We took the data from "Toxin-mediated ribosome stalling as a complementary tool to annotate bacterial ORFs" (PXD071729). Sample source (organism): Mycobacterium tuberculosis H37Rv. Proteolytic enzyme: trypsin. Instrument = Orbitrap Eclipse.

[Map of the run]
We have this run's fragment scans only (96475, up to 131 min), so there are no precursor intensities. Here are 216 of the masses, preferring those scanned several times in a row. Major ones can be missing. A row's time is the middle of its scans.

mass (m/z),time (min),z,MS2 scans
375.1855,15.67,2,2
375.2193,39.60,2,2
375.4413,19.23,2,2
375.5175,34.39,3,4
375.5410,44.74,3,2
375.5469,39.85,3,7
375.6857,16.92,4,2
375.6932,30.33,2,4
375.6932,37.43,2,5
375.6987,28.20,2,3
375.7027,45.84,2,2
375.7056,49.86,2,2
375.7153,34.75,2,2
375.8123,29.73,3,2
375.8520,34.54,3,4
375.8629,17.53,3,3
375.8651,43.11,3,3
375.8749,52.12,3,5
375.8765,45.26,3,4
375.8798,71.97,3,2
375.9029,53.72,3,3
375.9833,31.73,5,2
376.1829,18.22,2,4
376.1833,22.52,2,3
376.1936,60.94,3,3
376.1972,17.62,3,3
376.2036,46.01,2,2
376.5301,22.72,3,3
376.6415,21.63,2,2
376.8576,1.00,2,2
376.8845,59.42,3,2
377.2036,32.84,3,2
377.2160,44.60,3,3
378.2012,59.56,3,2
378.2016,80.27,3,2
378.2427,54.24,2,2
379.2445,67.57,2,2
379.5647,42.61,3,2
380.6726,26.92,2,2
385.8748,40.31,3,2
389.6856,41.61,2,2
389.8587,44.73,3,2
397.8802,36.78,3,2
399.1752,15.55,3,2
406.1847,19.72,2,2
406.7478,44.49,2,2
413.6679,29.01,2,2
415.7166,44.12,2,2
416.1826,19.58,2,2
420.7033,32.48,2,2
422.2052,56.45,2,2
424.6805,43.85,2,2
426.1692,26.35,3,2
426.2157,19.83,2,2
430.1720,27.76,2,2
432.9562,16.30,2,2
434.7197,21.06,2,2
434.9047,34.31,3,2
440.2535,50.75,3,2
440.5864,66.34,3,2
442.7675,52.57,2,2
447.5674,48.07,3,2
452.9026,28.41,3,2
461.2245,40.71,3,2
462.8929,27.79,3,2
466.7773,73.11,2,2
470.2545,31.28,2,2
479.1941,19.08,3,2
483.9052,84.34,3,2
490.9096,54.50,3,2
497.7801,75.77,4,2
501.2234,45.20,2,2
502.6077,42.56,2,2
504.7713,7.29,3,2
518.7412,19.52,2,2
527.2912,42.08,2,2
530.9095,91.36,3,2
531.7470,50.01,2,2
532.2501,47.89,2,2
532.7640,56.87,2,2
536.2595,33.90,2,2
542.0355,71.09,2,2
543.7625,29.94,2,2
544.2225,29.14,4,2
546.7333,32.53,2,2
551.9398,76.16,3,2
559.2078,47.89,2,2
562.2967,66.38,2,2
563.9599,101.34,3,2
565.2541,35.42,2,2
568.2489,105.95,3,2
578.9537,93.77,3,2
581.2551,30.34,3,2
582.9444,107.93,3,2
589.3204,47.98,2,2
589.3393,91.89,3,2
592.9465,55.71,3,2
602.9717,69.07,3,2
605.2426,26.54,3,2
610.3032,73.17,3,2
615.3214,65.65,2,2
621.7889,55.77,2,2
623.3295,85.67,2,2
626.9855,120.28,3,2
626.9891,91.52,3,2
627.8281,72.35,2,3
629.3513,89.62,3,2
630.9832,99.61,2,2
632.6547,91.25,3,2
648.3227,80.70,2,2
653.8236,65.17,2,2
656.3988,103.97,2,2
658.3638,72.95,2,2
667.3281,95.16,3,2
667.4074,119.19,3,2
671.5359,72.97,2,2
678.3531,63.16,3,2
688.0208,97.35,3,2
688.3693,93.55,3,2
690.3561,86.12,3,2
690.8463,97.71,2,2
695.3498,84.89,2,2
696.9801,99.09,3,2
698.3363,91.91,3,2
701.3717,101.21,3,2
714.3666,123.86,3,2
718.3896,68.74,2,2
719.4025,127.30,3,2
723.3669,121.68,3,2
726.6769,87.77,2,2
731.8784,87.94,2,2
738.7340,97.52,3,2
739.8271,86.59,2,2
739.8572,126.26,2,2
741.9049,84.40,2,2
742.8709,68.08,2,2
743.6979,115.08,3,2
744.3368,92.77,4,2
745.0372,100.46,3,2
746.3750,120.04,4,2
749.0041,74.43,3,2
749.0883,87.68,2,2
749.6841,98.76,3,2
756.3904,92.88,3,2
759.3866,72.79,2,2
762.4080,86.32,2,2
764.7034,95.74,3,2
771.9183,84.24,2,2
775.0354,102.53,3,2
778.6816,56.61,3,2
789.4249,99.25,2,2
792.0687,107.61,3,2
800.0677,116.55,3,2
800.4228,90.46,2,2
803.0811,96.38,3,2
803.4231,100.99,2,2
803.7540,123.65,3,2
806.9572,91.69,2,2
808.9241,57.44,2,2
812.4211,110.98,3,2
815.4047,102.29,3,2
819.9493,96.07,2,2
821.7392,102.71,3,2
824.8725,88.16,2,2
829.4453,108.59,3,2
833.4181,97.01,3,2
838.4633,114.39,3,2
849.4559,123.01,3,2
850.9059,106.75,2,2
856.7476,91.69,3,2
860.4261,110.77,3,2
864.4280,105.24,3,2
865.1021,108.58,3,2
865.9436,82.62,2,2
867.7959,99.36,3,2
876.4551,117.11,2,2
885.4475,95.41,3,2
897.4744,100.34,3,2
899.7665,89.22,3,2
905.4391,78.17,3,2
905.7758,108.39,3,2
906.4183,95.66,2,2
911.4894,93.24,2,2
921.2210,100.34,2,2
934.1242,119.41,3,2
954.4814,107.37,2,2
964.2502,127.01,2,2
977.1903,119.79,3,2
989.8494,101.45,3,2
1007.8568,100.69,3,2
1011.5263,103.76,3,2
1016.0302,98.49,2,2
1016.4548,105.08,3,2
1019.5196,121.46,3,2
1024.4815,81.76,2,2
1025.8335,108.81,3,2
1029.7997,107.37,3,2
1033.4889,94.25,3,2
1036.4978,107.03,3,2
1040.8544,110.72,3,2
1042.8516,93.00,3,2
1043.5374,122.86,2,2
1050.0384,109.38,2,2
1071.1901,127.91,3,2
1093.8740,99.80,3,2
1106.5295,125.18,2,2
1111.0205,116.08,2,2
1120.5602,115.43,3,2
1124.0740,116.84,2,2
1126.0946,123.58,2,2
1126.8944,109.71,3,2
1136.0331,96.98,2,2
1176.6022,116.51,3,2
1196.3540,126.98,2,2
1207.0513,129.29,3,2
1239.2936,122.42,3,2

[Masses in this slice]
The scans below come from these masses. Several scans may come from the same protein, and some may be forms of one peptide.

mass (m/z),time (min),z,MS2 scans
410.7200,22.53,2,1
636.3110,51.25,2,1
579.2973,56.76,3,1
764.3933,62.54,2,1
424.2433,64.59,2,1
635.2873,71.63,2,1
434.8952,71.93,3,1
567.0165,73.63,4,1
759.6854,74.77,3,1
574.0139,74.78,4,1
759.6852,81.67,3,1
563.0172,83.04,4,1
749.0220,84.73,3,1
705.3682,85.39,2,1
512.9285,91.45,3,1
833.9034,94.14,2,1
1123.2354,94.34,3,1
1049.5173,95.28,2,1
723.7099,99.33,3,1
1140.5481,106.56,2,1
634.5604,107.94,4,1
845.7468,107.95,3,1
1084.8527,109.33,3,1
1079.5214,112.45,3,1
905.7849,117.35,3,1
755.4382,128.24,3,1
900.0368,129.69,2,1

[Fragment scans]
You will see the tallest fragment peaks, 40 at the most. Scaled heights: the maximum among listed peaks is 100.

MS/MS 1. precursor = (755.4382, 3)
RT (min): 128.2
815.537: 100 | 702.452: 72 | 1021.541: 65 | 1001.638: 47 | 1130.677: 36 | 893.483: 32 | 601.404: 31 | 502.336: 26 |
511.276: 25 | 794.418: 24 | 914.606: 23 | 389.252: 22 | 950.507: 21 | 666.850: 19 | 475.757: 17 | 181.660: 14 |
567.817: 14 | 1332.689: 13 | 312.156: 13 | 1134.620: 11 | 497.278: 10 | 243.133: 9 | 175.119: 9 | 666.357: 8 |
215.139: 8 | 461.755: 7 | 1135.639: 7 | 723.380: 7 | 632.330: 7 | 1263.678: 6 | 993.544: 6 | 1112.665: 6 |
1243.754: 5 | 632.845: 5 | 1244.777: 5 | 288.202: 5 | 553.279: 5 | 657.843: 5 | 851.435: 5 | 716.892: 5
Peptide call: SALGHSIGAVGALESVLTVLTLR
ID confidence: 99%
Could also be: nothing close
Protein: 3-oxoacyl-[acyl-carrier-protein] synthase 1 (kasA, P9WQD9)
Fragment annotation:
| m/z | ion |
|---|---|
| 175.119 | y1 |
| 215.139 | int. LT |
| 243.133 | int. LE |
| 288.202 | y2 |
| 389.252 | y3 |
| 475.757 | b11++ |
| 502.336 | y4 |
| 511.276 | b12++ |
| 553.279 | b6 |
| 567.817 | b13++ |
| 601.404 | y5 |
| 666.357 | b7 |
| 666.850 | b15-H2O++ |
| 702.452 | y6 |
| 723.380 | b8 |
| 794.418 | b9 |
| 815.537 | y7 |
| 893.483 | b10 |
| 914.606 | y8 |
| 950.507 | b11 |
| 993.544 | a12 |
| 1001.638 | y9 |
| 1021.541 | b12 |
| 1112.665 | y10-H2O |
| 1130.677 | y10 |
| 1134.620 | b13 |
| 1243.754 | y11 |
| 1263.678 | b14 |
| 1332.689 | b15-H2O |

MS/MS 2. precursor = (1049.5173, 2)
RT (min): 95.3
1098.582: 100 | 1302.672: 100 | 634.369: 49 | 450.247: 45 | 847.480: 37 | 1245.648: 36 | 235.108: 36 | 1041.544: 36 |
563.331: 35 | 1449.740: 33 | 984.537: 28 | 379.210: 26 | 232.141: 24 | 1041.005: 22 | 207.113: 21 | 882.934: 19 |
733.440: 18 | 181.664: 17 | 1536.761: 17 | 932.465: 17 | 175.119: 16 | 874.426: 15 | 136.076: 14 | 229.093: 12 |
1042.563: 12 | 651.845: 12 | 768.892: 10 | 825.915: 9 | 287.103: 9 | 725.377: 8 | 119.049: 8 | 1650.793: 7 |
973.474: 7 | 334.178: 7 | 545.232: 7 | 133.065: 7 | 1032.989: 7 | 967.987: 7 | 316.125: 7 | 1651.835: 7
Peptide call: YAVNNSFGFGGHNVALAFGR
ID confidence: 99%
Could also be: nothing close
Protein: 3-oxoacyl-[acyl-carrier-protein] synthase 1 (kasA, P9WQD9)
Fragment annotation:
| m/z | ion |
|---|---|
| 136.076 | imm. Y |
| 175.119 | y1 |
| 207.113 | a2 |
| 229.093 | int. NN |
| 232.141 | y2 |
| 235.108 | b2 |
| 316.125 | int. NNS |
| 334.178 | b3 |
| 379.210 | y3 |
| 450.247 | y4 |
| 545.232 | b5-NH3 |
| 563.331 | y5 |
| 634.369 | y6 |
| 651.845 | y13++ |
| 725.377 | y14++ |
| 733.440 | y7 |
| 768.892 | y15++ |
| 825.915 | y16++ |
| 847.480 | y8 |
| 874.426 | y17-NH3++ |
| 882.934 | y17++ |
| 932.465 | y18++ |
| 967.987 | y19++ |
| 984.537 | y9 |
| 1041.005 | parent-NH3++ |
| 1098.582 | y11 |
| 1245.648 | y12 |
| 1302.672 | y13 |
| 1449.740 | y14 |
| 1536.761 | y15 |

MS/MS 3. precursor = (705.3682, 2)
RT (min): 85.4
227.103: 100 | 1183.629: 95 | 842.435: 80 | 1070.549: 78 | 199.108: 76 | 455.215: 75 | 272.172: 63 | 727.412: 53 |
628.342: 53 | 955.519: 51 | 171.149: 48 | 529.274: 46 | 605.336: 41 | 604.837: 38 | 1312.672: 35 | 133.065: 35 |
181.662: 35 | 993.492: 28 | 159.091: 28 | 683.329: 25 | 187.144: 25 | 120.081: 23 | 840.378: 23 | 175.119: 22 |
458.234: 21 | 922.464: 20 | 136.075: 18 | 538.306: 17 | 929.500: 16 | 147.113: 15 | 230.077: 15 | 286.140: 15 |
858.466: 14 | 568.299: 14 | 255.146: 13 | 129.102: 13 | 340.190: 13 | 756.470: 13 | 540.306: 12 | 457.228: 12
Peptide call: PEIDLDVVAGEPR
ID confidence: 99%
Could also be: nothing close
Protein: 3-oxoacyl-[acyl-carrier-protein] synthase 1 (kasA, P9WQD9) (or a close relative)
Fragment annotation:
| m/z | ion |
|---|---|
| 175.119 | y1 |
| 199.108 | a2 |
| 227.103 | b2 |
| 255.146 | y2-NH3 |
| 272.172 | y2 |
| 340.190 | b3 |
| 455.215 | b4 |
| 457.228 | int. IDLD |
| 458.234 | y4 |
| 529.274 | y5 |
| 540.306 | a5 |
| 568.299 | b5 |
| 628.342 | y6 |
| 683.329 | b6 |
| 727.412 | y7 |
| 842.435 | y8 |
| 955.519 | y9 |
| 1070.549 | y10 |
| 1183.629 | y11 |
| 1312.672 | y12 |

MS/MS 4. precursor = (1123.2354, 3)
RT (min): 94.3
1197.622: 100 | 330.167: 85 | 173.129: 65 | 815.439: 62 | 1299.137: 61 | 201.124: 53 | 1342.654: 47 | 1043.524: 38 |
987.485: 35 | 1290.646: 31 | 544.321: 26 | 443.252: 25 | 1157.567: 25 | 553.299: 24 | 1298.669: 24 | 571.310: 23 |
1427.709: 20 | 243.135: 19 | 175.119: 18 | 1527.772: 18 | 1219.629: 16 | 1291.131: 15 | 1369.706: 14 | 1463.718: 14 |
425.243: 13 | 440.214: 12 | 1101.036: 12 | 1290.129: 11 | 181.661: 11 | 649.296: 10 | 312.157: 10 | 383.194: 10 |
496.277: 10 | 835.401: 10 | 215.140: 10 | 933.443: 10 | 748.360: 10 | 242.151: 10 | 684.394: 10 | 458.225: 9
Peptide call: SLELAGLSPADIDHVNAHGTATPIGDAAEANAIR
ID confidence: 99%
Could also be: nothing close
Protein: 3-oxoacyl-[acyl-carrier-protein] synthase 1 (kasA, P9WQD9)
Fragment annotation:
| m/z | ion |
|---|---|
| 173.129 | a2 |
| 175.119 | y1 |
| 201.124 | b2 |
| 215.140 | int. LE-CO |
| 242.151 | int. LAG |
| 243.135 | int. LE |
| 312.157 | b3-H2O |
| 330.167 | b3 |
| 383.194 | int. PIGD |
| 425.243 | b4-H2O |
| 443.252 | b4 |
| 496.277 | b5-H2O |
| 544.321 | y5 |
| 553.299 | b6-H2O |
| 571.310 | b6 |
| 649.296 | int. PADIDH |
| 684.394 | b7 |
| 815.439 | y8 |
| 987.485 | y10 |
| 1043.524 | y21++ |
| 1101.036 | y22++ |
| 1197.622 | y12 |
| 1219.629 | b25++ |
| 1290.129 | y26-H2O++ |
| 1298.669 | y13 |
| 1299.137 | y26++ |
| 1342.654 | y27++ |
| 1369.706 | y14 |
| 1427.709 | y29++ |
| 1527.772 | y16 |

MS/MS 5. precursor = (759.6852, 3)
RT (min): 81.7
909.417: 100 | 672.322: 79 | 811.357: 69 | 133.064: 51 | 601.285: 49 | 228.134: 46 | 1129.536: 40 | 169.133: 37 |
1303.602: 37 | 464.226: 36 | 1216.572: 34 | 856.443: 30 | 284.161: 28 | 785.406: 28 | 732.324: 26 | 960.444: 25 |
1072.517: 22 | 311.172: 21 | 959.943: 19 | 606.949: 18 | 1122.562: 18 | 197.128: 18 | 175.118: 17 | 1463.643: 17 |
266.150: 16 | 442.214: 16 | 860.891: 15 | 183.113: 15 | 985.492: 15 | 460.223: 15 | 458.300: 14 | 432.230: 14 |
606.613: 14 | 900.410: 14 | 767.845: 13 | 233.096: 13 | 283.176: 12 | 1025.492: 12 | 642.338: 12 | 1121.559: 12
Peptide call: AGVMTPVSAC[Carbamidomethyl]SSGSEAIAHAW[Dioxidation]R
ID confidence: 85%
Could also be: something else (prob. 15%)
Protein: 3-oxoacyl-[acyl-carrier-protein] synthase 1 (kasA, P9WQD9)
Fragment annotation:
| m/z | ion |
|---|---|
| 169.133 | int. PV-CO |
| 175.118 | y1 |
| 197.128 | int. PV |
| 228.134 | b3 |
| 233.096 | int. MT |
| 266.150 | int. PVS-H2O |
| 284.161 | int. PVS |
| 432.230 | a5 |
| 442.214 | b5-H2O |
| 460.223 | b5 |
| 464.226 | y3 |
| 601.285 | y4 |
| 672.322 | y5 |
| 732.324 | y13++ |
| 767.845 | y14++ |
| 785.406 | y6 |
| 811.357 | y15++ |
| 856.443 | y7 |
| 860.891 | y16++ |
| 900.410 | y17-H2O++ |
| 909.417 | y17++ |
| 959.943 | y18++ |
| 960.444 | y18++ iso1 |
| 985.492 | y8 |
| 1072.517 | y9 |
| 1129.536 | y10 |
| 1216.572 | y11 |
| 1303.602 | y12 |
| 1463.643 | y13 |

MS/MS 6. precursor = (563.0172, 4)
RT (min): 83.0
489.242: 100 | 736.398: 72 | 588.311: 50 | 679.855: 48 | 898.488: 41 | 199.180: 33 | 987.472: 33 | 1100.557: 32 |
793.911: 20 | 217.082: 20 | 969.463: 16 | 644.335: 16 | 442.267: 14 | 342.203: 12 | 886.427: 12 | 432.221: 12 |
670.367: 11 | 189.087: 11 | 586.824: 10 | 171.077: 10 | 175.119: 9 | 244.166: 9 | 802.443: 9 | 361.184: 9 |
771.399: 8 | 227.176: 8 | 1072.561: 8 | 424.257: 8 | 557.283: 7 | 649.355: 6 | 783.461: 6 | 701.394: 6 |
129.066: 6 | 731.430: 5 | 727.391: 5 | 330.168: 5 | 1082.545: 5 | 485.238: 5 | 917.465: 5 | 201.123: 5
Peptide call: unidentified

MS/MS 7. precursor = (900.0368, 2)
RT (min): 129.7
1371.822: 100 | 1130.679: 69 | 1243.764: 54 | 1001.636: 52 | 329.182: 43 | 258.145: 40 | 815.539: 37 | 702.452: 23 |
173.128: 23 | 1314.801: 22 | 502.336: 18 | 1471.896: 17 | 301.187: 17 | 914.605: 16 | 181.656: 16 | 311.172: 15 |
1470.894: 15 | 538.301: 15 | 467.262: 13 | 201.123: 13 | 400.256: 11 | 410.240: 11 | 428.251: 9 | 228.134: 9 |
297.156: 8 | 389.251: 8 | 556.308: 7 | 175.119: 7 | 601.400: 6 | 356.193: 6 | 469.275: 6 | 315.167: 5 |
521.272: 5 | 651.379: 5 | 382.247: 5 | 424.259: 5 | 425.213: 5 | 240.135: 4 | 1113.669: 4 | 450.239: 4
Compared with scan 1, this peptide measures about 465.23 Da lighter. The peaks in common include scan 1's y4, y5, y6, y7, y8, y9, y10 and y11. Moved by the same mass: that scan's b7 to 201.123 (b2 here), b8 to 258.145 (b3 here), b9 to 329.182 (b4 here), b10 to 428.251 (b5 here), b12 to 556.308 (b7 here).
Peptide call: SIGAVGALESVLTVLTLR
ID confidence: 99%
Could also be: nothing close
Protein: 3-oxoacyl-[acyl-carrier-protein] synthase 1 (kasA, P9WQD9)
Fragment annotation:
| m/z | ion |
|---|---|
| 173.128 | a2 |
| 175.119 | y1 |
| 201.123 | b2 |
| 228.134 | int. GAV |
| 240.135 | b3-H2O |
| 258.145 | b3 |
| 301.187 | a4 |
| 311.172 | b4-H2O |
| 329.182 | b4 |
| 389.251 | y3 |
| 400.256 | a5 |
| 410.240 | b5-H2O |
| 428.251 | b5 |
| 467.262 | b6-H2O |
| 502.336 | y4 |
| 538.301 | b7-H2O |
| 556.308 | b7 |
| 601.400 | y5 |
| 651.379 | b8-H2O |
| 702.452 | y6 |
| 815.539 | y7 |
| 914.605 | y8 |
| 1001.636 | y9 |
| 1130.679 | y10 |
| 1243.764 | y11 |
| 1314.801 | y12 |
| 1371.822 | y13 |
| 1470.894 | y14 |
| 1471.896 | y14 iso1 |

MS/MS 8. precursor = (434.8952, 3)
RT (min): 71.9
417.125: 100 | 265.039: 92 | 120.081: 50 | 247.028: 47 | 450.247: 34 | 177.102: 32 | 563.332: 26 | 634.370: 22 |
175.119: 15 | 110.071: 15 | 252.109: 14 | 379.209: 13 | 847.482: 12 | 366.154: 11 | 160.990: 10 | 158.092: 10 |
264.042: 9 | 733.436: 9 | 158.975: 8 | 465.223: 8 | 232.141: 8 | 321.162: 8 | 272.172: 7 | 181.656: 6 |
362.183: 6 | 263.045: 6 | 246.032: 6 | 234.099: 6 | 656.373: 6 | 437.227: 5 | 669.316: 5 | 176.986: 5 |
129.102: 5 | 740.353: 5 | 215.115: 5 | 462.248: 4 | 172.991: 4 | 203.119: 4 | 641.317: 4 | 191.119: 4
Peptide call: GFGGHNVALAFGR
ID confidence: 50%
Could also be: GFGGHNVAIAFGR (prob. 50%)
Protein: 3-oxoacyl-[acyl-carrier-protein] synthase 1 (kasA, P9WQD9) (or a close relative)
Fragment annotation (first sequence):
| m/z | ion |
|---|---|
| 110.071 | imm. H |
| 120.081 | imm. F |
| 158.092 | y1-NH3 |
| 175.119 | y1 |
| 177.102 | a2 |
| 215.115 | y2-NH3 |
| 232.141 | y2 |
| 252.109 | int. HN |
| 362.183 | y3-NH3 |
| 366.154 | int. GGHN |
| 379.209 | y3 |
| 450.247 | y4 |
| 563.332 | y5 |
| 634.370 | y6 |
| 641.317 | a7 |
| 669.316 | b7 |
| 733.436 | y7 |
| 740.353 | b8 |
| 847.482 | y8 |

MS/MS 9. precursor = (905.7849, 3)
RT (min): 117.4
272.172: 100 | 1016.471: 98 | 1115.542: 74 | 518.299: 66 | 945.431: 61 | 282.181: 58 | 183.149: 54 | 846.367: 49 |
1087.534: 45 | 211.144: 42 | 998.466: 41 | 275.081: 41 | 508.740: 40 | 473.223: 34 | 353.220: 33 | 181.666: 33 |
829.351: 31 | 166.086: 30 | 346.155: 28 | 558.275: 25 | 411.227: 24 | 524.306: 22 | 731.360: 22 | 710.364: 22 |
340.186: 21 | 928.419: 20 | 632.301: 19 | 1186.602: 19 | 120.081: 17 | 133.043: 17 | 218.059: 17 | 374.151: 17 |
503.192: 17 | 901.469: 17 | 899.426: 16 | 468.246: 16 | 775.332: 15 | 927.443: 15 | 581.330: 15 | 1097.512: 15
Peptide call: QIVM[Oxidation]GDADVAVC[Carbamidomethyl]GGVEGPIEALPIAAF
ID confidence: 60%
Could also be: something else (prob. 40%)
Protein: 3-oxoacyl-[acyl-carrier-protein] synthase 1 (kasA, P9WQD9), if the peptide is right
Fragment annotation:
| m/z | ion |
|---|---|
| 120.081 | imm. F |
| 133.043 | imm. C(cam) |
| 166.086 | y1 |
| 275.081 | int. C[Carbamidomethyl]GG |
| 282.181 | int. ALP |
| 340.186 | int. PIE |
| 353.220 | int. PIAA |
| 374.151 | int. VC[Carbamidomethyl]GG |
| 411.227 | int. PIEA |
| 518.299 | y5 |
| 524.306 | int. PIEAL |
| 846.367 | b8 |
| 928.419 | b9-NH3 |
| 945.431 | b9 |
| 998.466 | b10-H2O |
| 1016.471 | b10 |
| 1115.542 | b11 |

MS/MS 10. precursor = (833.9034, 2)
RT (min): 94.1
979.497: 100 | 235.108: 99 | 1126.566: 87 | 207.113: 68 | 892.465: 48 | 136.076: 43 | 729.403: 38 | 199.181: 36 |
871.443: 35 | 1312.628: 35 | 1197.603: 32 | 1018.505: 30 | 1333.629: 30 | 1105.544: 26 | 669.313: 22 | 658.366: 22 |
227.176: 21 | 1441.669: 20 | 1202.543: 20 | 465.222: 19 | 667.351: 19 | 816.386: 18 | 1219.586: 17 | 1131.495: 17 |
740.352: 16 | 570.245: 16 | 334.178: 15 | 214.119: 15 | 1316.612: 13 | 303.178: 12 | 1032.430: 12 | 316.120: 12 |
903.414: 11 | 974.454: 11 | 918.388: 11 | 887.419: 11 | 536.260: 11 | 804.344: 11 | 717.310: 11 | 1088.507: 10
Relative to scan 2, the neutral mass is about 431.23 Da lighter. Recurring here: that scan's b2 and b3. Shifted by that mass: scan 2's y11 to 667.351 (y7 here), y13 to 871.443 (y9 here), y14 to 1018.505 (y10 here), y15 to 1105.544 (y11 here).
Peptide call: YAVNNSFGFGGHNVAL
ID confidence: 90%
Could also be: nothing close
Protein: 3-oxoacyl-[acyl-carrier-protein] synthase 1 (kasA, P9WQD9)
Fragment annotation:
| m/z | ion |
|---|---|
| 136.076 | imm. Y |
| 207.113 | a2 |
| 235.108 | b2 |
| 334.178 | b3 |
| 667.351 | y7 |
| 871.443 | y9 |
| 1018.505 | y10 |
| 1088.507 | y11-NH3 |
| 1105.544 | y11 |
| 1219.586 | y12 |
| 1316.612 | y13-NH3 |
| 1333.629 | y13 |

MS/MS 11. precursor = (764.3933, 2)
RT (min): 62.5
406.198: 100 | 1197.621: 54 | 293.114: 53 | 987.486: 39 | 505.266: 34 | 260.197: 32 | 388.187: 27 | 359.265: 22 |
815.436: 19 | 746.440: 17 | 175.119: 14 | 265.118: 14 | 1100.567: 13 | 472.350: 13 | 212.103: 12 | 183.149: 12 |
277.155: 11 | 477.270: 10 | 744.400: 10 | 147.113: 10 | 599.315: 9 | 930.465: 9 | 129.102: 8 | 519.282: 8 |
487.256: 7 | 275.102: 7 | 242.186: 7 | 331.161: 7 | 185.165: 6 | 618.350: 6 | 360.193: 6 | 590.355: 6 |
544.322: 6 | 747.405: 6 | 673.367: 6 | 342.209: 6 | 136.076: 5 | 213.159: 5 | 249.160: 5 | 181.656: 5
Compared with scan 4, this peptide measures about 1839.91 Da lighter. Recurring here: scan 4's y1, y5, y8, y10 and y12.
Peptide call: GTATPIGDAAEANAIR
ID confidence: 99%
Could also be: nothing close
Protein: 3-oxoacyl-[acyl-carrier-protein] synthase 1 (kasA, P9WQD9)
Fragment annotation:
| m/z | ion |
|---|---|
| 175.119 | y1 |
| 212.103 | b3-H2O |
| 331.161 | b4 |
| 544.322 | y5 |
| 599.315 | y12++ |
| 673.367 | y6 |
| 744.400 | y7 |
| 815.436 | y8 |
| 930.465 | y9 |
| 987.486 | y10 |
| 1100.567 | y11 |
| 1197.621 | y12 |

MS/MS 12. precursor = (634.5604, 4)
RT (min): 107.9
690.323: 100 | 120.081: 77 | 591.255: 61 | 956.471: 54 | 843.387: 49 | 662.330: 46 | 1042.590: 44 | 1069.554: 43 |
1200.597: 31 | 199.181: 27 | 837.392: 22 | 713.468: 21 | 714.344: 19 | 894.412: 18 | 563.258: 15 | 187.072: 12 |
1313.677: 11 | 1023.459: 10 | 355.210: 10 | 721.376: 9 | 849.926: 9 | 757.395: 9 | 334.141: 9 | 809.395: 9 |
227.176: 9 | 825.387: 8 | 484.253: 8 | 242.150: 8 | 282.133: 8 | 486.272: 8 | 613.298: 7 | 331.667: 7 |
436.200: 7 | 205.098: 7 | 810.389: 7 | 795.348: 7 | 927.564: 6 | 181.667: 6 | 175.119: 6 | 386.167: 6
Peptide call: DRDGFVFGEAGALMLIETEEHAK
ID confidence: 99%
Could also be: nothing close
Protein: 3-oxoacyl-[acyl-carrier-protein] synthase 1 (kasA, P9WQD9)
Fragment annotation:
| m/z | ion |
|---|---|
| 120.081 | imm. F |
| 187.072 | int. GE |
| 199.181 | int. LI-CO |
| 205.098 | int. GF |
| 227.176 | int. LI |
| 242.150 | int. GAL |
| 334.141 | int. FGE |
| 355.210 | y3 |
| 484.253 | y4 |
| 563.258 | a5 |
| 591.255 | b5 |
| 613.298 | y5 |
| 662.330 | a6 |
| 690.323 | b6 |
| 714.344 | y6 |
| 721.376 | y13++ |
| 809.395 | a7 |
| 837.392 | b7 |
| 843.387 | y7 |
| 849.926 | y16++ |
| 894.412 | b8 |
| 956.471 | y8 |
| 1023.459 | b9 |
| 1069.554 | y9 |
| 1200.597 | y10 |
| 1313.677 | y11 |

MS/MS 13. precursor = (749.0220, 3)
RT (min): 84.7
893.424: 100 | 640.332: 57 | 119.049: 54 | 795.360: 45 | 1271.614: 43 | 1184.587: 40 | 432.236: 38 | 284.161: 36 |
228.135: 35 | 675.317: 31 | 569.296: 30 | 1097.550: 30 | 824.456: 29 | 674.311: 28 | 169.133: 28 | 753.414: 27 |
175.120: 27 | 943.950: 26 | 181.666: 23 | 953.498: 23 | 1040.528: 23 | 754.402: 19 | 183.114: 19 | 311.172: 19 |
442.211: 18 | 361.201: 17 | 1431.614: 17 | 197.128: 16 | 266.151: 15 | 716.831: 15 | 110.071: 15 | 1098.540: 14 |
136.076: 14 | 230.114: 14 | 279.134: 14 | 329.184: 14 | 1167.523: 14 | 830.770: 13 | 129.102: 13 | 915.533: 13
Relative to scan 5, this peptide measures about 31.99 Da lighter. The peaks in common include that scan's b3 and y1. Moved by the same mass: scan 5's y3 to 432.236, y4 to 569.296, y5 to 640.332, y6 to 753.414, y7 to 824.456.
Peptide call: AGVMTPVSAC[Carbamidomethyl]SSGSEAIAHAWR
ID confidence: 99%
Could also be: nothing close
Protein: 3-oxoacyl-[acyl-carrier-protein] synthase 1 (kasA, P9WQD9)
Fragment annotation:
| m/z | ion |
|---|---|
| 110.071 | imm. H |
| 169.133 | int. PV-CO |
| 175.120 | y1 |
| 197.128 | int. PV |
| 228.135 | b3 |
| 266.151 | int. PVS-H2O |
| 284.161 | int. PVS |
| 361.201 | y2 |
| 432.236 | y3 |
| 442.211 | b5-H2O |
| 569.296 | y4 |
| 640.332 | y5 |
| 753.414 | y6 |
| 795.360 | y15++ |
| 824.456 | y7 |
| 893.424 | y17++ |
| 943.950 | y18++ |
| 953.498 | y8 |
| 1040.528 | y9 |
| 1097.550 | y10 |
| 1184.587 | y11 |
| 1271.614 | y12 |

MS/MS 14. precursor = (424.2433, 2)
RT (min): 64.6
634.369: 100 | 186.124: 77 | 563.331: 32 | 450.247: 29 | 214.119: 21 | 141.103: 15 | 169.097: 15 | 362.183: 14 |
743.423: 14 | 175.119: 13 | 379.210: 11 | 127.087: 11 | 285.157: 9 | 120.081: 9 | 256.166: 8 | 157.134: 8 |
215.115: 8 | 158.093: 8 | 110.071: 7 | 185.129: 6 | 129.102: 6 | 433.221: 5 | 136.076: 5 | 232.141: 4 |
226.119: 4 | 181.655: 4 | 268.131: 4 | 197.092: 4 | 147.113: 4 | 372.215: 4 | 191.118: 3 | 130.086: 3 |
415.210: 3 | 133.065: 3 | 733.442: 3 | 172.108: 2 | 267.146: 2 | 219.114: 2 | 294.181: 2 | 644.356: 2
Peptide call: NVALAFGR
ID confidence: 50%
Could also be: NVAIAFGR (prob. 50%)
Protein: 3-oxoacyl-[acyl-carrier-protein] synthase 1 (kasA, P9WQD9) (or a close relative)
Fragment annotation (first sequence):
| m/z | ion |
|---|---|
| 120.081 | imm. F |
| 157.134 | int. AL-CO |
| 158.093 | y1-NH3 |
| 175.119 | y1 |
| 185.129 | int. AL |
| 186.124 | a2 |
| 191.118 | int. AF-CO |
| 197.092 | b2-NH3 |
| 214.119 | b2 |
| 215.115 | y2-NH3 |
| 219.114 | int. AF |
| 232.141 | y2 |
| 256.166 | int. ALA |
| 267.146 | b3-H2O |
| 268.131 | b3-NH3 |
| 285.157 | b3 |
| 362.183 | y3-NH3 |
| 379.210 | y3 |
| 433.221 | y4-NH3 |
| 450.247 | y4 |
| 563.331 | y5 |
| 634.369 | y6 |
| 733.442 | y7 |

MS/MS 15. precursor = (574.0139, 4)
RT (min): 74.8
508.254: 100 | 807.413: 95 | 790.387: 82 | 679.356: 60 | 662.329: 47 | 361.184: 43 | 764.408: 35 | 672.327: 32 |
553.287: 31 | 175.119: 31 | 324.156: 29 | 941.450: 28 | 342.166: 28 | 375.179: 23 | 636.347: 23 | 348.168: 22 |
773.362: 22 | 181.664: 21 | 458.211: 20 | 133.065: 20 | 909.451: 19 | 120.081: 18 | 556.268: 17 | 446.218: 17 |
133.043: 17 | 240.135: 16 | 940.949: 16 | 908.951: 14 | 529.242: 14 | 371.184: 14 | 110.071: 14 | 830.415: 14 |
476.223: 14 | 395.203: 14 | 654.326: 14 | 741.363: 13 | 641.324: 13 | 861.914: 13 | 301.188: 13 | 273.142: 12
Peptide call: no confident match

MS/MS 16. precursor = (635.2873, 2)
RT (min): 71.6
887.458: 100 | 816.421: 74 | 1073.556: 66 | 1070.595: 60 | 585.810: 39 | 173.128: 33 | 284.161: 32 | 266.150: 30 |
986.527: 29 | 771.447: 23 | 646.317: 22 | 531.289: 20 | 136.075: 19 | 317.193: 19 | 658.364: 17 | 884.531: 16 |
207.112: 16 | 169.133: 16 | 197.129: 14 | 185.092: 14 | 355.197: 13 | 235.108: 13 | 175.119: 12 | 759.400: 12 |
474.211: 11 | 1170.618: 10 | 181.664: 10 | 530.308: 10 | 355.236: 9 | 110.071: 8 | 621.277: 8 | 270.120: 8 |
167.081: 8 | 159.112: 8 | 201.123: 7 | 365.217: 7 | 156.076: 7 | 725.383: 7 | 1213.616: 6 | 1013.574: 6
Relative to scan 10, the neutral mass is about 397.23 Da lighter. Shared peaks include that scan's b2. Shifted by that mass: scan 10's y7 to 270.120 (y3 here), y9 to 474.211 (y5 here), y10 to 621.277 (y6 here).
Peptide call: YAVNNSFGFGGH
ID confidence: 85%
Could also be: something else (prob. 15%)
Protein: 3-oxoacyl-[acyl-carrier-protein] synthase 1 (kasA, P9WQD9)
Fragment annotation:
| m/z | ion |
|---|---|
| 110.071 | imm. H |
| 136.075 | imm. Y |
| 156.076 | y1 |
| 207.112 | a2 |
| 235.108 | b2 |
| 270.120 | y3 |
| 474.211 | y5 |
| 621.277 | y6 |

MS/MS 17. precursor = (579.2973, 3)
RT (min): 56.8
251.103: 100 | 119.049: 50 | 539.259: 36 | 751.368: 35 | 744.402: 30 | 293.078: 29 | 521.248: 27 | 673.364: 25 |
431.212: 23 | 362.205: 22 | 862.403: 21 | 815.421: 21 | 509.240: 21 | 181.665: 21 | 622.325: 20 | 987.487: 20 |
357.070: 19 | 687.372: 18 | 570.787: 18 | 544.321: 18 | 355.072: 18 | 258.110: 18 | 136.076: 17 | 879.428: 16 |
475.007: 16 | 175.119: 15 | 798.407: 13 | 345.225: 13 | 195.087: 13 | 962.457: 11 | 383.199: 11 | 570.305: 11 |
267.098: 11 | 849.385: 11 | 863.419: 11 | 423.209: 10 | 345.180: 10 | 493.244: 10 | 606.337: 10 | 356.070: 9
Relative to scan 11, the neutral mass is about 208.10 Da heavier. Recurring here: that scan's y1, y5, y6, y7 and y10. Moved by the same mass: scan 11's b4 to 539.259 (b6 here).
Peptide call: AHGTATPIGDAAEANAIR
ID confidence: 90%
Could also be: nothing close
Protein: 3-oxoacyl-[acyl-carrier-protein] synthase 1 (kasA, P9WQD9)
Fragment annotation:
| m/z | ion |
|---|---|
| 175.119 | y1 |
| 258.110 | int. DAA |
| 521.248 | b6-H2O |
| 539.259 | b6 |
| 544.321 | y5 |
| 673.364 | y6 |
| 744.402 | y7 |
| 798.407 | y8-NH3 |
| 987.487 | y10 |

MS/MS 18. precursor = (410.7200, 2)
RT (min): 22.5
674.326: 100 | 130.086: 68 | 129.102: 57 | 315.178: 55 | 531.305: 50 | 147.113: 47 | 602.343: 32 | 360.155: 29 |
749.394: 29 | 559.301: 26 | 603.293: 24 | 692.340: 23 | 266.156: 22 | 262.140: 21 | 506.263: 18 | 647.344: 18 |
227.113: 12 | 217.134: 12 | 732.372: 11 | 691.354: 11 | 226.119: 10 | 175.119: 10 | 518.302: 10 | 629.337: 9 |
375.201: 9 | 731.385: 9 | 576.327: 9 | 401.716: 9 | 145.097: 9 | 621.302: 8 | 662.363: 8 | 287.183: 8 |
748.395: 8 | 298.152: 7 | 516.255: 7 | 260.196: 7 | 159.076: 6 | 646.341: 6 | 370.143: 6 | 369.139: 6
Peptide call: ASRPFDK
ID confidence: 99%
Could also be: nothing close
Protein: 3-oxoacyl-[acyl-carrier-protein] synthase 1 (kasA, P9WQD9)
Fragment annotation:
| m/z | ion |
|---|---|
| 129.102 | y1-H2O |
| 130.086 | y1-NH3 |
| 147.113 | y1 |
| 159.076 | b2 |
| 262.140 | y2 |
| 287.183 | a3 |
| 298.152 | b3-NH3 |
| 315.178 | b3 |
| 360.155 | int. PFD |
| 375.201 | y6++ |
| 401.716 | parent-H2O++ |
| 506.263 | y4 |
| 516.255 | int. RPFD |
| 531.305 | a5 |
| 559.301 | b5 |
| 662.363 | y5 |
| 674.326 | b6 |
| 731.385 | y6-H2O |
| 732.372 | y6-NH3 |
| 749.394 | y6 |

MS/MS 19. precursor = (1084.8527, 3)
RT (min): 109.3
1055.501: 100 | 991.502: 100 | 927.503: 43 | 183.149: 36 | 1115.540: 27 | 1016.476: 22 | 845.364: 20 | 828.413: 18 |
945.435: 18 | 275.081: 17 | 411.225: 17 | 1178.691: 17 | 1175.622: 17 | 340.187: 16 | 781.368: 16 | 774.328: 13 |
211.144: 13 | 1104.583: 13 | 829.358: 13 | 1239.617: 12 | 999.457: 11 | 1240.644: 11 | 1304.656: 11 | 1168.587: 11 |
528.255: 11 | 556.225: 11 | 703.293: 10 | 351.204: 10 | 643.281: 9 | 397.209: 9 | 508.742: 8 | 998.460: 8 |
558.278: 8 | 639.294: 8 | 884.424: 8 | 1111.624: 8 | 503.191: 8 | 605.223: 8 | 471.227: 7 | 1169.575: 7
Peptide call: QIVM[Oxidation]GDADVAVC[Carbamidomethyl]GGVEGPIEALPIAAFSM[Dioxidation]MR
ID confidence: 20%
Could also be: QIVM[Oxidation]GDADVAVC[Carbamidomethyl]GGVEGPIEALPIAAFSMM[Dioxidation]R (prob. 15%); something else (prob. 65%)
Protein: 3-oxoacyl-[acyl-carrier-protein] synthase 1 (kasA, P9WQD9), if the peptide is right
Fragment annotation (first sequence):
| m/z | ion |
|---|---|
| 275.081 | int. C[Carbamidomethyl]GG |
| 340.187 | int. PIE |
| 397.209 | int. EGPI |
| 411.225 | int. PIEA |
| 471.227 | b4-NH3 |
| 528.255 | y9++ |
| 556.225 | y4 |
| 643.281 | b6-NH3 |
| 703.293 | y5 |
| 774.328 | y6 |
| 845.364 | y7 |
| 945.435 | b9 |
| 998.460 | b10-H2O |
| 1016.476 | b10 |
| 1055.501 | y9 |
| 1115.540 | b11 |
| 1168.587 | y10 |
| 1239.617 | y11 |

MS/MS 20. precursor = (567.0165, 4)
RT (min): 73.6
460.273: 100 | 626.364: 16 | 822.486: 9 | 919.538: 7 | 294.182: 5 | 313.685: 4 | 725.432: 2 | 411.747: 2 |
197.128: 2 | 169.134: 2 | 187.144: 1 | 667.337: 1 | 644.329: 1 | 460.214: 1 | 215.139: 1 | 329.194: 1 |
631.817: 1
Peptide call: AGVM[Oxidation]TPVSAC[Carbamidomethyl]SSGSEAIAHAW[Trp->Kynurenin]R
ID confidence: 35%
Could also be: something else (prob. 65%)
Protein: 3-oxoacyl-[acyl-carrier-protein] synthase 1 (kasA, P9WQD9), if the peptide is right
Fragment annotation:
| m/z | ion |
|---|---|
| 644.329 | y5 |

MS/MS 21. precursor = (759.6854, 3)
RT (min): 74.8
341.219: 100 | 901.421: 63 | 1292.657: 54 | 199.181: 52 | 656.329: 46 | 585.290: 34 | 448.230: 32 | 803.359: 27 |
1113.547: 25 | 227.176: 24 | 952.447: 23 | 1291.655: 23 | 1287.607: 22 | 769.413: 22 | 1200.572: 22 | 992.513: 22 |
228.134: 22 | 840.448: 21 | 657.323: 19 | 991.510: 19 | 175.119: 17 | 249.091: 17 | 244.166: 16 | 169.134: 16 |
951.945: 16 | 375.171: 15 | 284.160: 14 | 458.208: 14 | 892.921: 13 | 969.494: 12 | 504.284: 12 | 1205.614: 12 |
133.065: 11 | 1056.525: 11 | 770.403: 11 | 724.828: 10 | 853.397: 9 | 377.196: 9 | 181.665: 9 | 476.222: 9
Peptide call: AGVM[Oxidation]TPVSAC[Carbamidomethyl]SSGSEAIAHAW[Oxidation]R
ID confidence: 90%
Could also be: nothing close
Protein: 3-oxoacyl-[acyl-carrier-protein] synthase 1 (kasA, P9WQD9)
Fragment annotation:
| m/z | ion |
|---|---|
| 175.119 | y1 |
| 228.134 | b3 |
| 249.091 | int. M[Oxidation]T |
| 284.160 | int. PVS |
| 375.171 | b4 |
| 377.196 | y2 |
| 448.230 | y3 |
| 458.208 | b5-H2O |
| 476.222 | b5 |
| 585.290 | y4 |
| 656.329 | y5 |
| 769.413 | y6 |
| 803.359 | y15++ |
| 840.448 | y7 |
| 901.421 | y17++ |
| 951.945 | y18++ |
| 952.447 | y18++ iso1 |
| 969.494 | y8 |
| 1056.525 | y9 |
| 1113.547 | y10 |
| 1200.572 | y11 |
| 1287.607 | y12 |

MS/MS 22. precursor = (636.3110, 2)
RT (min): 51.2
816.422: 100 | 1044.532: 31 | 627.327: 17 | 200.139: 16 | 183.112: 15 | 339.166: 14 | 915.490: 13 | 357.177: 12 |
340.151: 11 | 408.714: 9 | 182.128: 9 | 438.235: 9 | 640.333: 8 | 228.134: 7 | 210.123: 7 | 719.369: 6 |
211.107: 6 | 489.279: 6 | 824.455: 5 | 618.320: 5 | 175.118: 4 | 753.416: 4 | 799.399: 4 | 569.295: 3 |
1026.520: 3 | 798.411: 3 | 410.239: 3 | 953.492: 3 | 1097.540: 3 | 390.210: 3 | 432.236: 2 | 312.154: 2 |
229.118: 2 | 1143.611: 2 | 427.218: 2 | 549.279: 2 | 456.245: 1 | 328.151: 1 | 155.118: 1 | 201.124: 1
Compared with scan 13, this peptide measures about 973.44 Da lighter. Shared peaks include that scan's y1, y3, y4, y5, y6, y7, y8 and y10.
Peptide call: SSGSEAIAHAWR
ID confidence: 90%
Could also be: nothing close
Protein: 3-oxoacyl-[acyl-carrier-protein] synthase 1 (kasA, P9WQD9)
Fragment annotation:
| m/z | ion |
|---|---|
| 175.118 | y1 |
| 432.236 | y3 |
| 549.279 | y10++ |
| 569.295 | y4 |
| 640.333 | y5 |
| 753.416 | y6 |
| 824.455 | y7 |
| 953.492 | y8 |
| 1097.540 | y10 |

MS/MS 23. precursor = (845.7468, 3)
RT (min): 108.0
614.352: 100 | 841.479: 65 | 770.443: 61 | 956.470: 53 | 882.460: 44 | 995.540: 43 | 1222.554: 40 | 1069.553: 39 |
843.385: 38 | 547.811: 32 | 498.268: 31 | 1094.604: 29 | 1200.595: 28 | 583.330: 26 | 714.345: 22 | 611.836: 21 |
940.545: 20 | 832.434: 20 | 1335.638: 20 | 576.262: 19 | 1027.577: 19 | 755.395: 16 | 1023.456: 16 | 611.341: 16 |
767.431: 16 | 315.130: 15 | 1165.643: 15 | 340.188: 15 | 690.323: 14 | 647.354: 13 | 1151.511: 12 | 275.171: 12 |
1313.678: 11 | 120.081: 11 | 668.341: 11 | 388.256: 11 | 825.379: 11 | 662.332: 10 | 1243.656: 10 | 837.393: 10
The same neutral mass as scan 12, in a different charge state and at about the same time. The peaks in common include that scan's b7, b9, y6, y7, y8, y9, y10 and y11.
Peptide call: DRDGFVFGEAGALMLIETEEHAK
ID confidence: 90%
Could also be: nothing close
Protein: 3-oxoacyl-[acyl-carrier-protein] synthase 1 (kasA, P9WQD9)
Fragment annotation:
| m/z | ion |
|---|---|
| 120.081 | imm. F |
| 315.130 | int. GEAG |
| 576.262 | b11++ |
| 690.323 | b6 |
| 714.345 | y6 |
| 825.379 | y7-H2O |
| 837.393 | b7 |
| 843.385 | y7 |
| 956.470 | y8 |
| 1023.456 | b9 |
| 1069.553 | y9 |
| 1151.511 | b11 |
| 1200.595 | y10 |
| 1222.554 | b12 |
| 1313.678 | y11 |
| 1335.638 | b13 |
Probable co-eluting peptide: TPVEAIGVDLVAGADTSVAGVPELAGK (3+), giving y3 275.171, y4 388.256, b6 611.341, y6 614.352, b8 767.431, y8 770.443, y9 841.479, b9 882.460, y10 940.545, b10 995.540, y11 1027.577, b12 1165.643, y13 1243.656

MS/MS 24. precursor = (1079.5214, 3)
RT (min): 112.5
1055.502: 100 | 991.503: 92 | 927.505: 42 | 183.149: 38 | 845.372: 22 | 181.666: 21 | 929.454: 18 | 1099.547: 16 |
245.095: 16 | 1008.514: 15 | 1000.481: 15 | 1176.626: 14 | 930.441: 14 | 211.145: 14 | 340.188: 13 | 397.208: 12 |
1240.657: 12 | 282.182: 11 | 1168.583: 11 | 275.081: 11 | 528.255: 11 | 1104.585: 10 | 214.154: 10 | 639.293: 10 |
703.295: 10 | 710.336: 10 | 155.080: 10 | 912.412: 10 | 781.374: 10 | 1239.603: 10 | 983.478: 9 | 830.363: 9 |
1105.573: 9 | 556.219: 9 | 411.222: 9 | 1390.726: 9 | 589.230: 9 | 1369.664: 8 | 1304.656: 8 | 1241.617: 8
Peptide call: QIVMGDADVAVC[Carbamidomethyl]GGVEGPIEALPIAAFSM[Oxidation]M[Oxidation]R
ID confidence: 90%
Could also be: nothing close
Protein: 3-oxoacyl-[acyl-carrier-protein] synthase 1 (kasA, P9WQD9)
Fragment annotation:
| m/z | ion |
|---|---|
| 214.154 | a2 |
| 275.081 | int. C[Carbamidomethyl]GG |
| 282.182 | int. ALP |
| 340.188 | int. PIE |
| 397.208 | int. EGPI |
| 411.222 | int. PIEA |
| 528.255 | y9++ |
| 556.219 | y4 |
| 639.293 | y5-CH4SO |
| 703.295 | y5 |
| 830.363 | b8 |
| 845.372 | y7 |
| 912.412 | b9-NH3 |
| 929.454 | b9 |
| 991.503 | y9-CH4SO |
| 1000.481 | b10 |
| 1055.502 | y9 |
| 1099.547 | b11 |
| 1104.585 | y10-CH4SO |
| 1168.583 | y10 |
| 1239.603 | y11 |

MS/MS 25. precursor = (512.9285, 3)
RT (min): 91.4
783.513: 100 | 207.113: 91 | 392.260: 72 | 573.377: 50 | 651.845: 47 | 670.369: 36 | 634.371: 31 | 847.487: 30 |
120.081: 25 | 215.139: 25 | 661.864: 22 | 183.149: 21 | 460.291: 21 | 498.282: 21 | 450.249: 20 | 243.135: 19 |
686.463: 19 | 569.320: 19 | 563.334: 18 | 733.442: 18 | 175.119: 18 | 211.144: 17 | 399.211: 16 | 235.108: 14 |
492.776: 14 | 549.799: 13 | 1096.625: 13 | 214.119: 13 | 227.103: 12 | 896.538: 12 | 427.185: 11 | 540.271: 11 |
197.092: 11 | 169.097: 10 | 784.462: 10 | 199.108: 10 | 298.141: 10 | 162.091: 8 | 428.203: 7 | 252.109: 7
Peptide call: SFGFGGHNVALAFGR
ID confidence: 50%
Could also be: SFGFGGHNVAIAFGR (prob. 50%)
Protein: 3-oxoacyl-[acyl-carrier-protein] synthase 1 (kasA, P9WQD9) (or a close relative)
Fragment annotation (first sequence):
| m/z | ion |
|---|---|
| 120.081 | imm. F |
| 175.119 | y1 |
| 207.113 | a2 |
| 235.108 | b2 |
| 252.109 | int. GGH |
| 450.249 | y4 |
| 492.776 | y9++ |
| 549.799 | y11++ |
| 563.334 | y5 |
| 634.371 | y6 |
| 651.845 | y13++ |
| 733.442 | y7 |
| 847.487 | y8 |

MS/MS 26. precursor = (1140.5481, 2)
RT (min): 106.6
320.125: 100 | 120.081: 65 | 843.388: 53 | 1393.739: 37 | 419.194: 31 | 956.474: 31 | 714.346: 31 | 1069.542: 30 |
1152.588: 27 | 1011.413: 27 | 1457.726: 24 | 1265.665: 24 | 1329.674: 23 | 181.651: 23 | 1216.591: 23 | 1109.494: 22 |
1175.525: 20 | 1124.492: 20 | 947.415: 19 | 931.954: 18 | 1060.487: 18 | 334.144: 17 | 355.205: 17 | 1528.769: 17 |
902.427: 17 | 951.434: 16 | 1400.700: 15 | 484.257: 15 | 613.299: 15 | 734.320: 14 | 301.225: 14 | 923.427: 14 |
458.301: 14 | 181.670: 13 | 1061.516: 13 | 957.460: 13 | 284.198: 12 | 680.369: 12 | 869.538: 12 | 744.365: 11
Against scan 12, this peptide measures about 255.13 Da lighter. Recurring here: scan 12's y3, y4, y5, y6, y7, y8 and y9.
Peptide call: DGFVFGEAGALM[Oxidation]LIETEEHAK
ID confidence: 99%
Could also be: nothing close
Protein: 3-oxoacyl-[acyl-carrier-protein] synthase 1 (kasA, P9WQD9)
Fragment annotation:
| m/z | ion |
|---|---|
| 120.081 | imm. F |
| 320.125 | b3 |
| 334.144 | int. FGE |
| 355.205 | y3 |
| 419.194 | b4 |
| 484.257 | y4 |
| 613.299 | y5 |
| 714.346 | y6 |
| 734.320 | b7-H2O |
| 843.388 | y7 |
| 923.427 | a10 |
| 951.434 | b10 |
| 956.474 | y8 |
| 1069.542 | y9 |
| 1152.588 | y10-CH4SO |
| 1216.591 | y10 |
| 1329.674 | y11 |
| 1393.739 | y13-CH4SO |
| 1400.700 | y12 |
| 1457.726 | y13 |
| 1528.769 | y14 |

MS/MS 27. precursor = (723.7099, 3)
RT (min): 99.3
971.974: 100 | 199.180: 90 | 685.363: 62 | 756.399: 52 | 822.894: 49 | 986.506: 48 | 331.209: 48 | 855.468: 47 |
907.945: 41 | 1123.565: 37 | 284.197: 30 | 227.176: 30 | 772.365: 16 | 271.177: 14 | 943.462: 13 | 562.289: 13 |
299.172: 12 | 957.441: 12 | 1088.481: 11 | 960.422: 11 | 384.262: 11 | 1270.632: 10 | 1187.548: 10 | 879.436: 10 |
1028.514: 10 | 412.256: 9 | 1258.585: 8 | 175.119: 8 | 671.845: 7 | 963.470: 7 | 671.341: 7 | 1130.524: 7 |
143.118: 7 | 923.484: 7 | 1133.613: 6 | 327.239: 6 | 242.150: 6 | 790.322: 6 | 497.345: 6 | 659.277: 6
Peptide call: LLGAGITSDAFHMVAPAADGVR
ID confidence: 99%
Could also be: nothing close
Protein: 3-oxoacyl-[acyl-carrier-protein] synthase 1 (kasA, P9WQD9)
Fragment annotation:
| m/z | ion |
|---|---|
| 175.119 | y1 |
| 199.180 | a2 |
| 227.176 | b2 |
| 242.150 | int. LGA |
| 284.197 | b3 |
| 299.172 | int. LGAG |
| 331.209 | y3 |
| 384.262 | a5 |
| 412.256 | b5 |
| 562.289 | y11++ |
| 671.341 | y13++ |
| 671.845 | y13++ iso1 |
| 685.363 | y7 |
| 756.399 | y8 |
| 772.365 | y15++ |
| 822.894 | y16++ |
| 855.468 | y9 |
| 879.436 | y17++ |
| 907.945 | y18++ |
| 943.462 | y19++ |
| 963.470 | y20-NH3++ |
| 971.974 | y20++ |
| 986.506 | y10 |
| 1028.514 | y21++ |
| 1123.565 | y11 |
| 1270.632 | y12 |

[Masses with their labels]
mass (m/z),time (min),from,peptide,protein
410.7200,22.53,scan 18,ASRPFDK,kasA
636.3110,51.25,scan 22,SSGSEAIAHAWR,kasA
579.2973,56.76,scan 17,AHGTATPIGDAAEANAIR,kasA
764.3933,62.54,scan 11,GTATPIGDAAEANAIR,kasA
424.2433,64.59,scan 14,NVALAFGR (I or L uncertain),kasA (or a close relative)
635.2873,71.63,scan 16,YAVNNSFGFGGH,kasA
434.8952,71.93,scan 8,GFGGHNVALAFGR (I or L uncertain),kasA (or a close relative)
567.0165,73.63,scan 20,AGVM[Oxidation]TPVSAC[Carbamidomethyl]SSGSEAIAHAW[Trp->Kynurenin]R (only a guess),"kasA, if the peptide is right"
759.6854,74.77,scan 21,AGVM[Oxidation]TPVSAC[Carbamidomethyl]SSGSEAIAHAW[Oxidation]R,kasA
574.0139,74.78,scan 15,unknown,-
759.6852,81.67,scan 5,AGVMTPVSAC[Carbamidomethyl]SSGSEAIAHAW[Dioxidation]R,kasA
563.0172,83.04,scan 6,unknown,-
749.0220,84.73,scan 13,AGVMTPVSAC[Carbamidomethyl]SSGSEAIAHAWR,kasA
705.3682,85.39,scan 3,PEIDLDVVAGEPR,kasA (or a close relative)
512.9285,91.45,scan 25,SFGFGGHNVALAFGR (I or L uncertain),kasA (or a close relative)
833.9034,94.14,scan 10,YAVNNSFGFGGHNVAL,kasA
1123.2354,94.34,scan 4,SLELAGLSPADIDHVNAHGTATPIGDAAEANAIR,kasA
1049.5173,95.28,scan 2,YAVNNSFGFGGHNVALAFGR,kasA
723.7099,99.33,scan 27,LLGAGITSDAFHMVAPAADGVR,kasA
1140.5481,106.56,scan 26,DGFVFGEAGALM[Oxidation]LIETEEHAK,kasA
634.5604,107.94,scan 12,DRDGFVFGEAGALMLIETEEHAK,kasA
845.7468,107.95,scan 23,DRDGFVFGEAGALMLIETEEHAK,kasA
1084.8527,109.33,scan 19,QIVM[Oxidation]GDADVAVC[Carbamidomethyl]GGVEGPIEALPIAAFSM[Dioxidation]MR (only a guess),"kasA, if the peptide is right"
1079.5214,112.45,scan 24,QIVMGDADVAVC[Carbamidomethyl]GGVEGPIEALPIAAFSM[Oxidation]M[Oxidation]R,kasA
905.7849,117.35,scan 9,QIVM[Oxidation]GDADVAVC[Carbamidomethyl]GGVEGPIEALPIAAF (uncertain),"kasA, if the peptide is right"
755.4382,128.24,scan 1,SALGHSIGAVGALESVLTVLTLR,kasA
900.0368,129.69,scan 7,SIGAVGALESVLTVLTLR,kasA

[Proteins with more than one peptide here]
- Scans 1, 2, 3, 4, 5, 7, 8, 10, 11, 12, 13, 14, 16, 17, 18, 21, 22, 23, 24, 25, 26 and 27: 19 peptides of 3-oxoacyl-[acyl-carrier-protein] synthase 1 (kasA, P9WQD9). These scans cover residues 162-214, 226-255, 265-286, 294-327, 341-363, 378-390 and 396-415 of its 416 residues. 4 of the peptides could also come from a close relative. Scans 9, 19 and 20 may belong here too.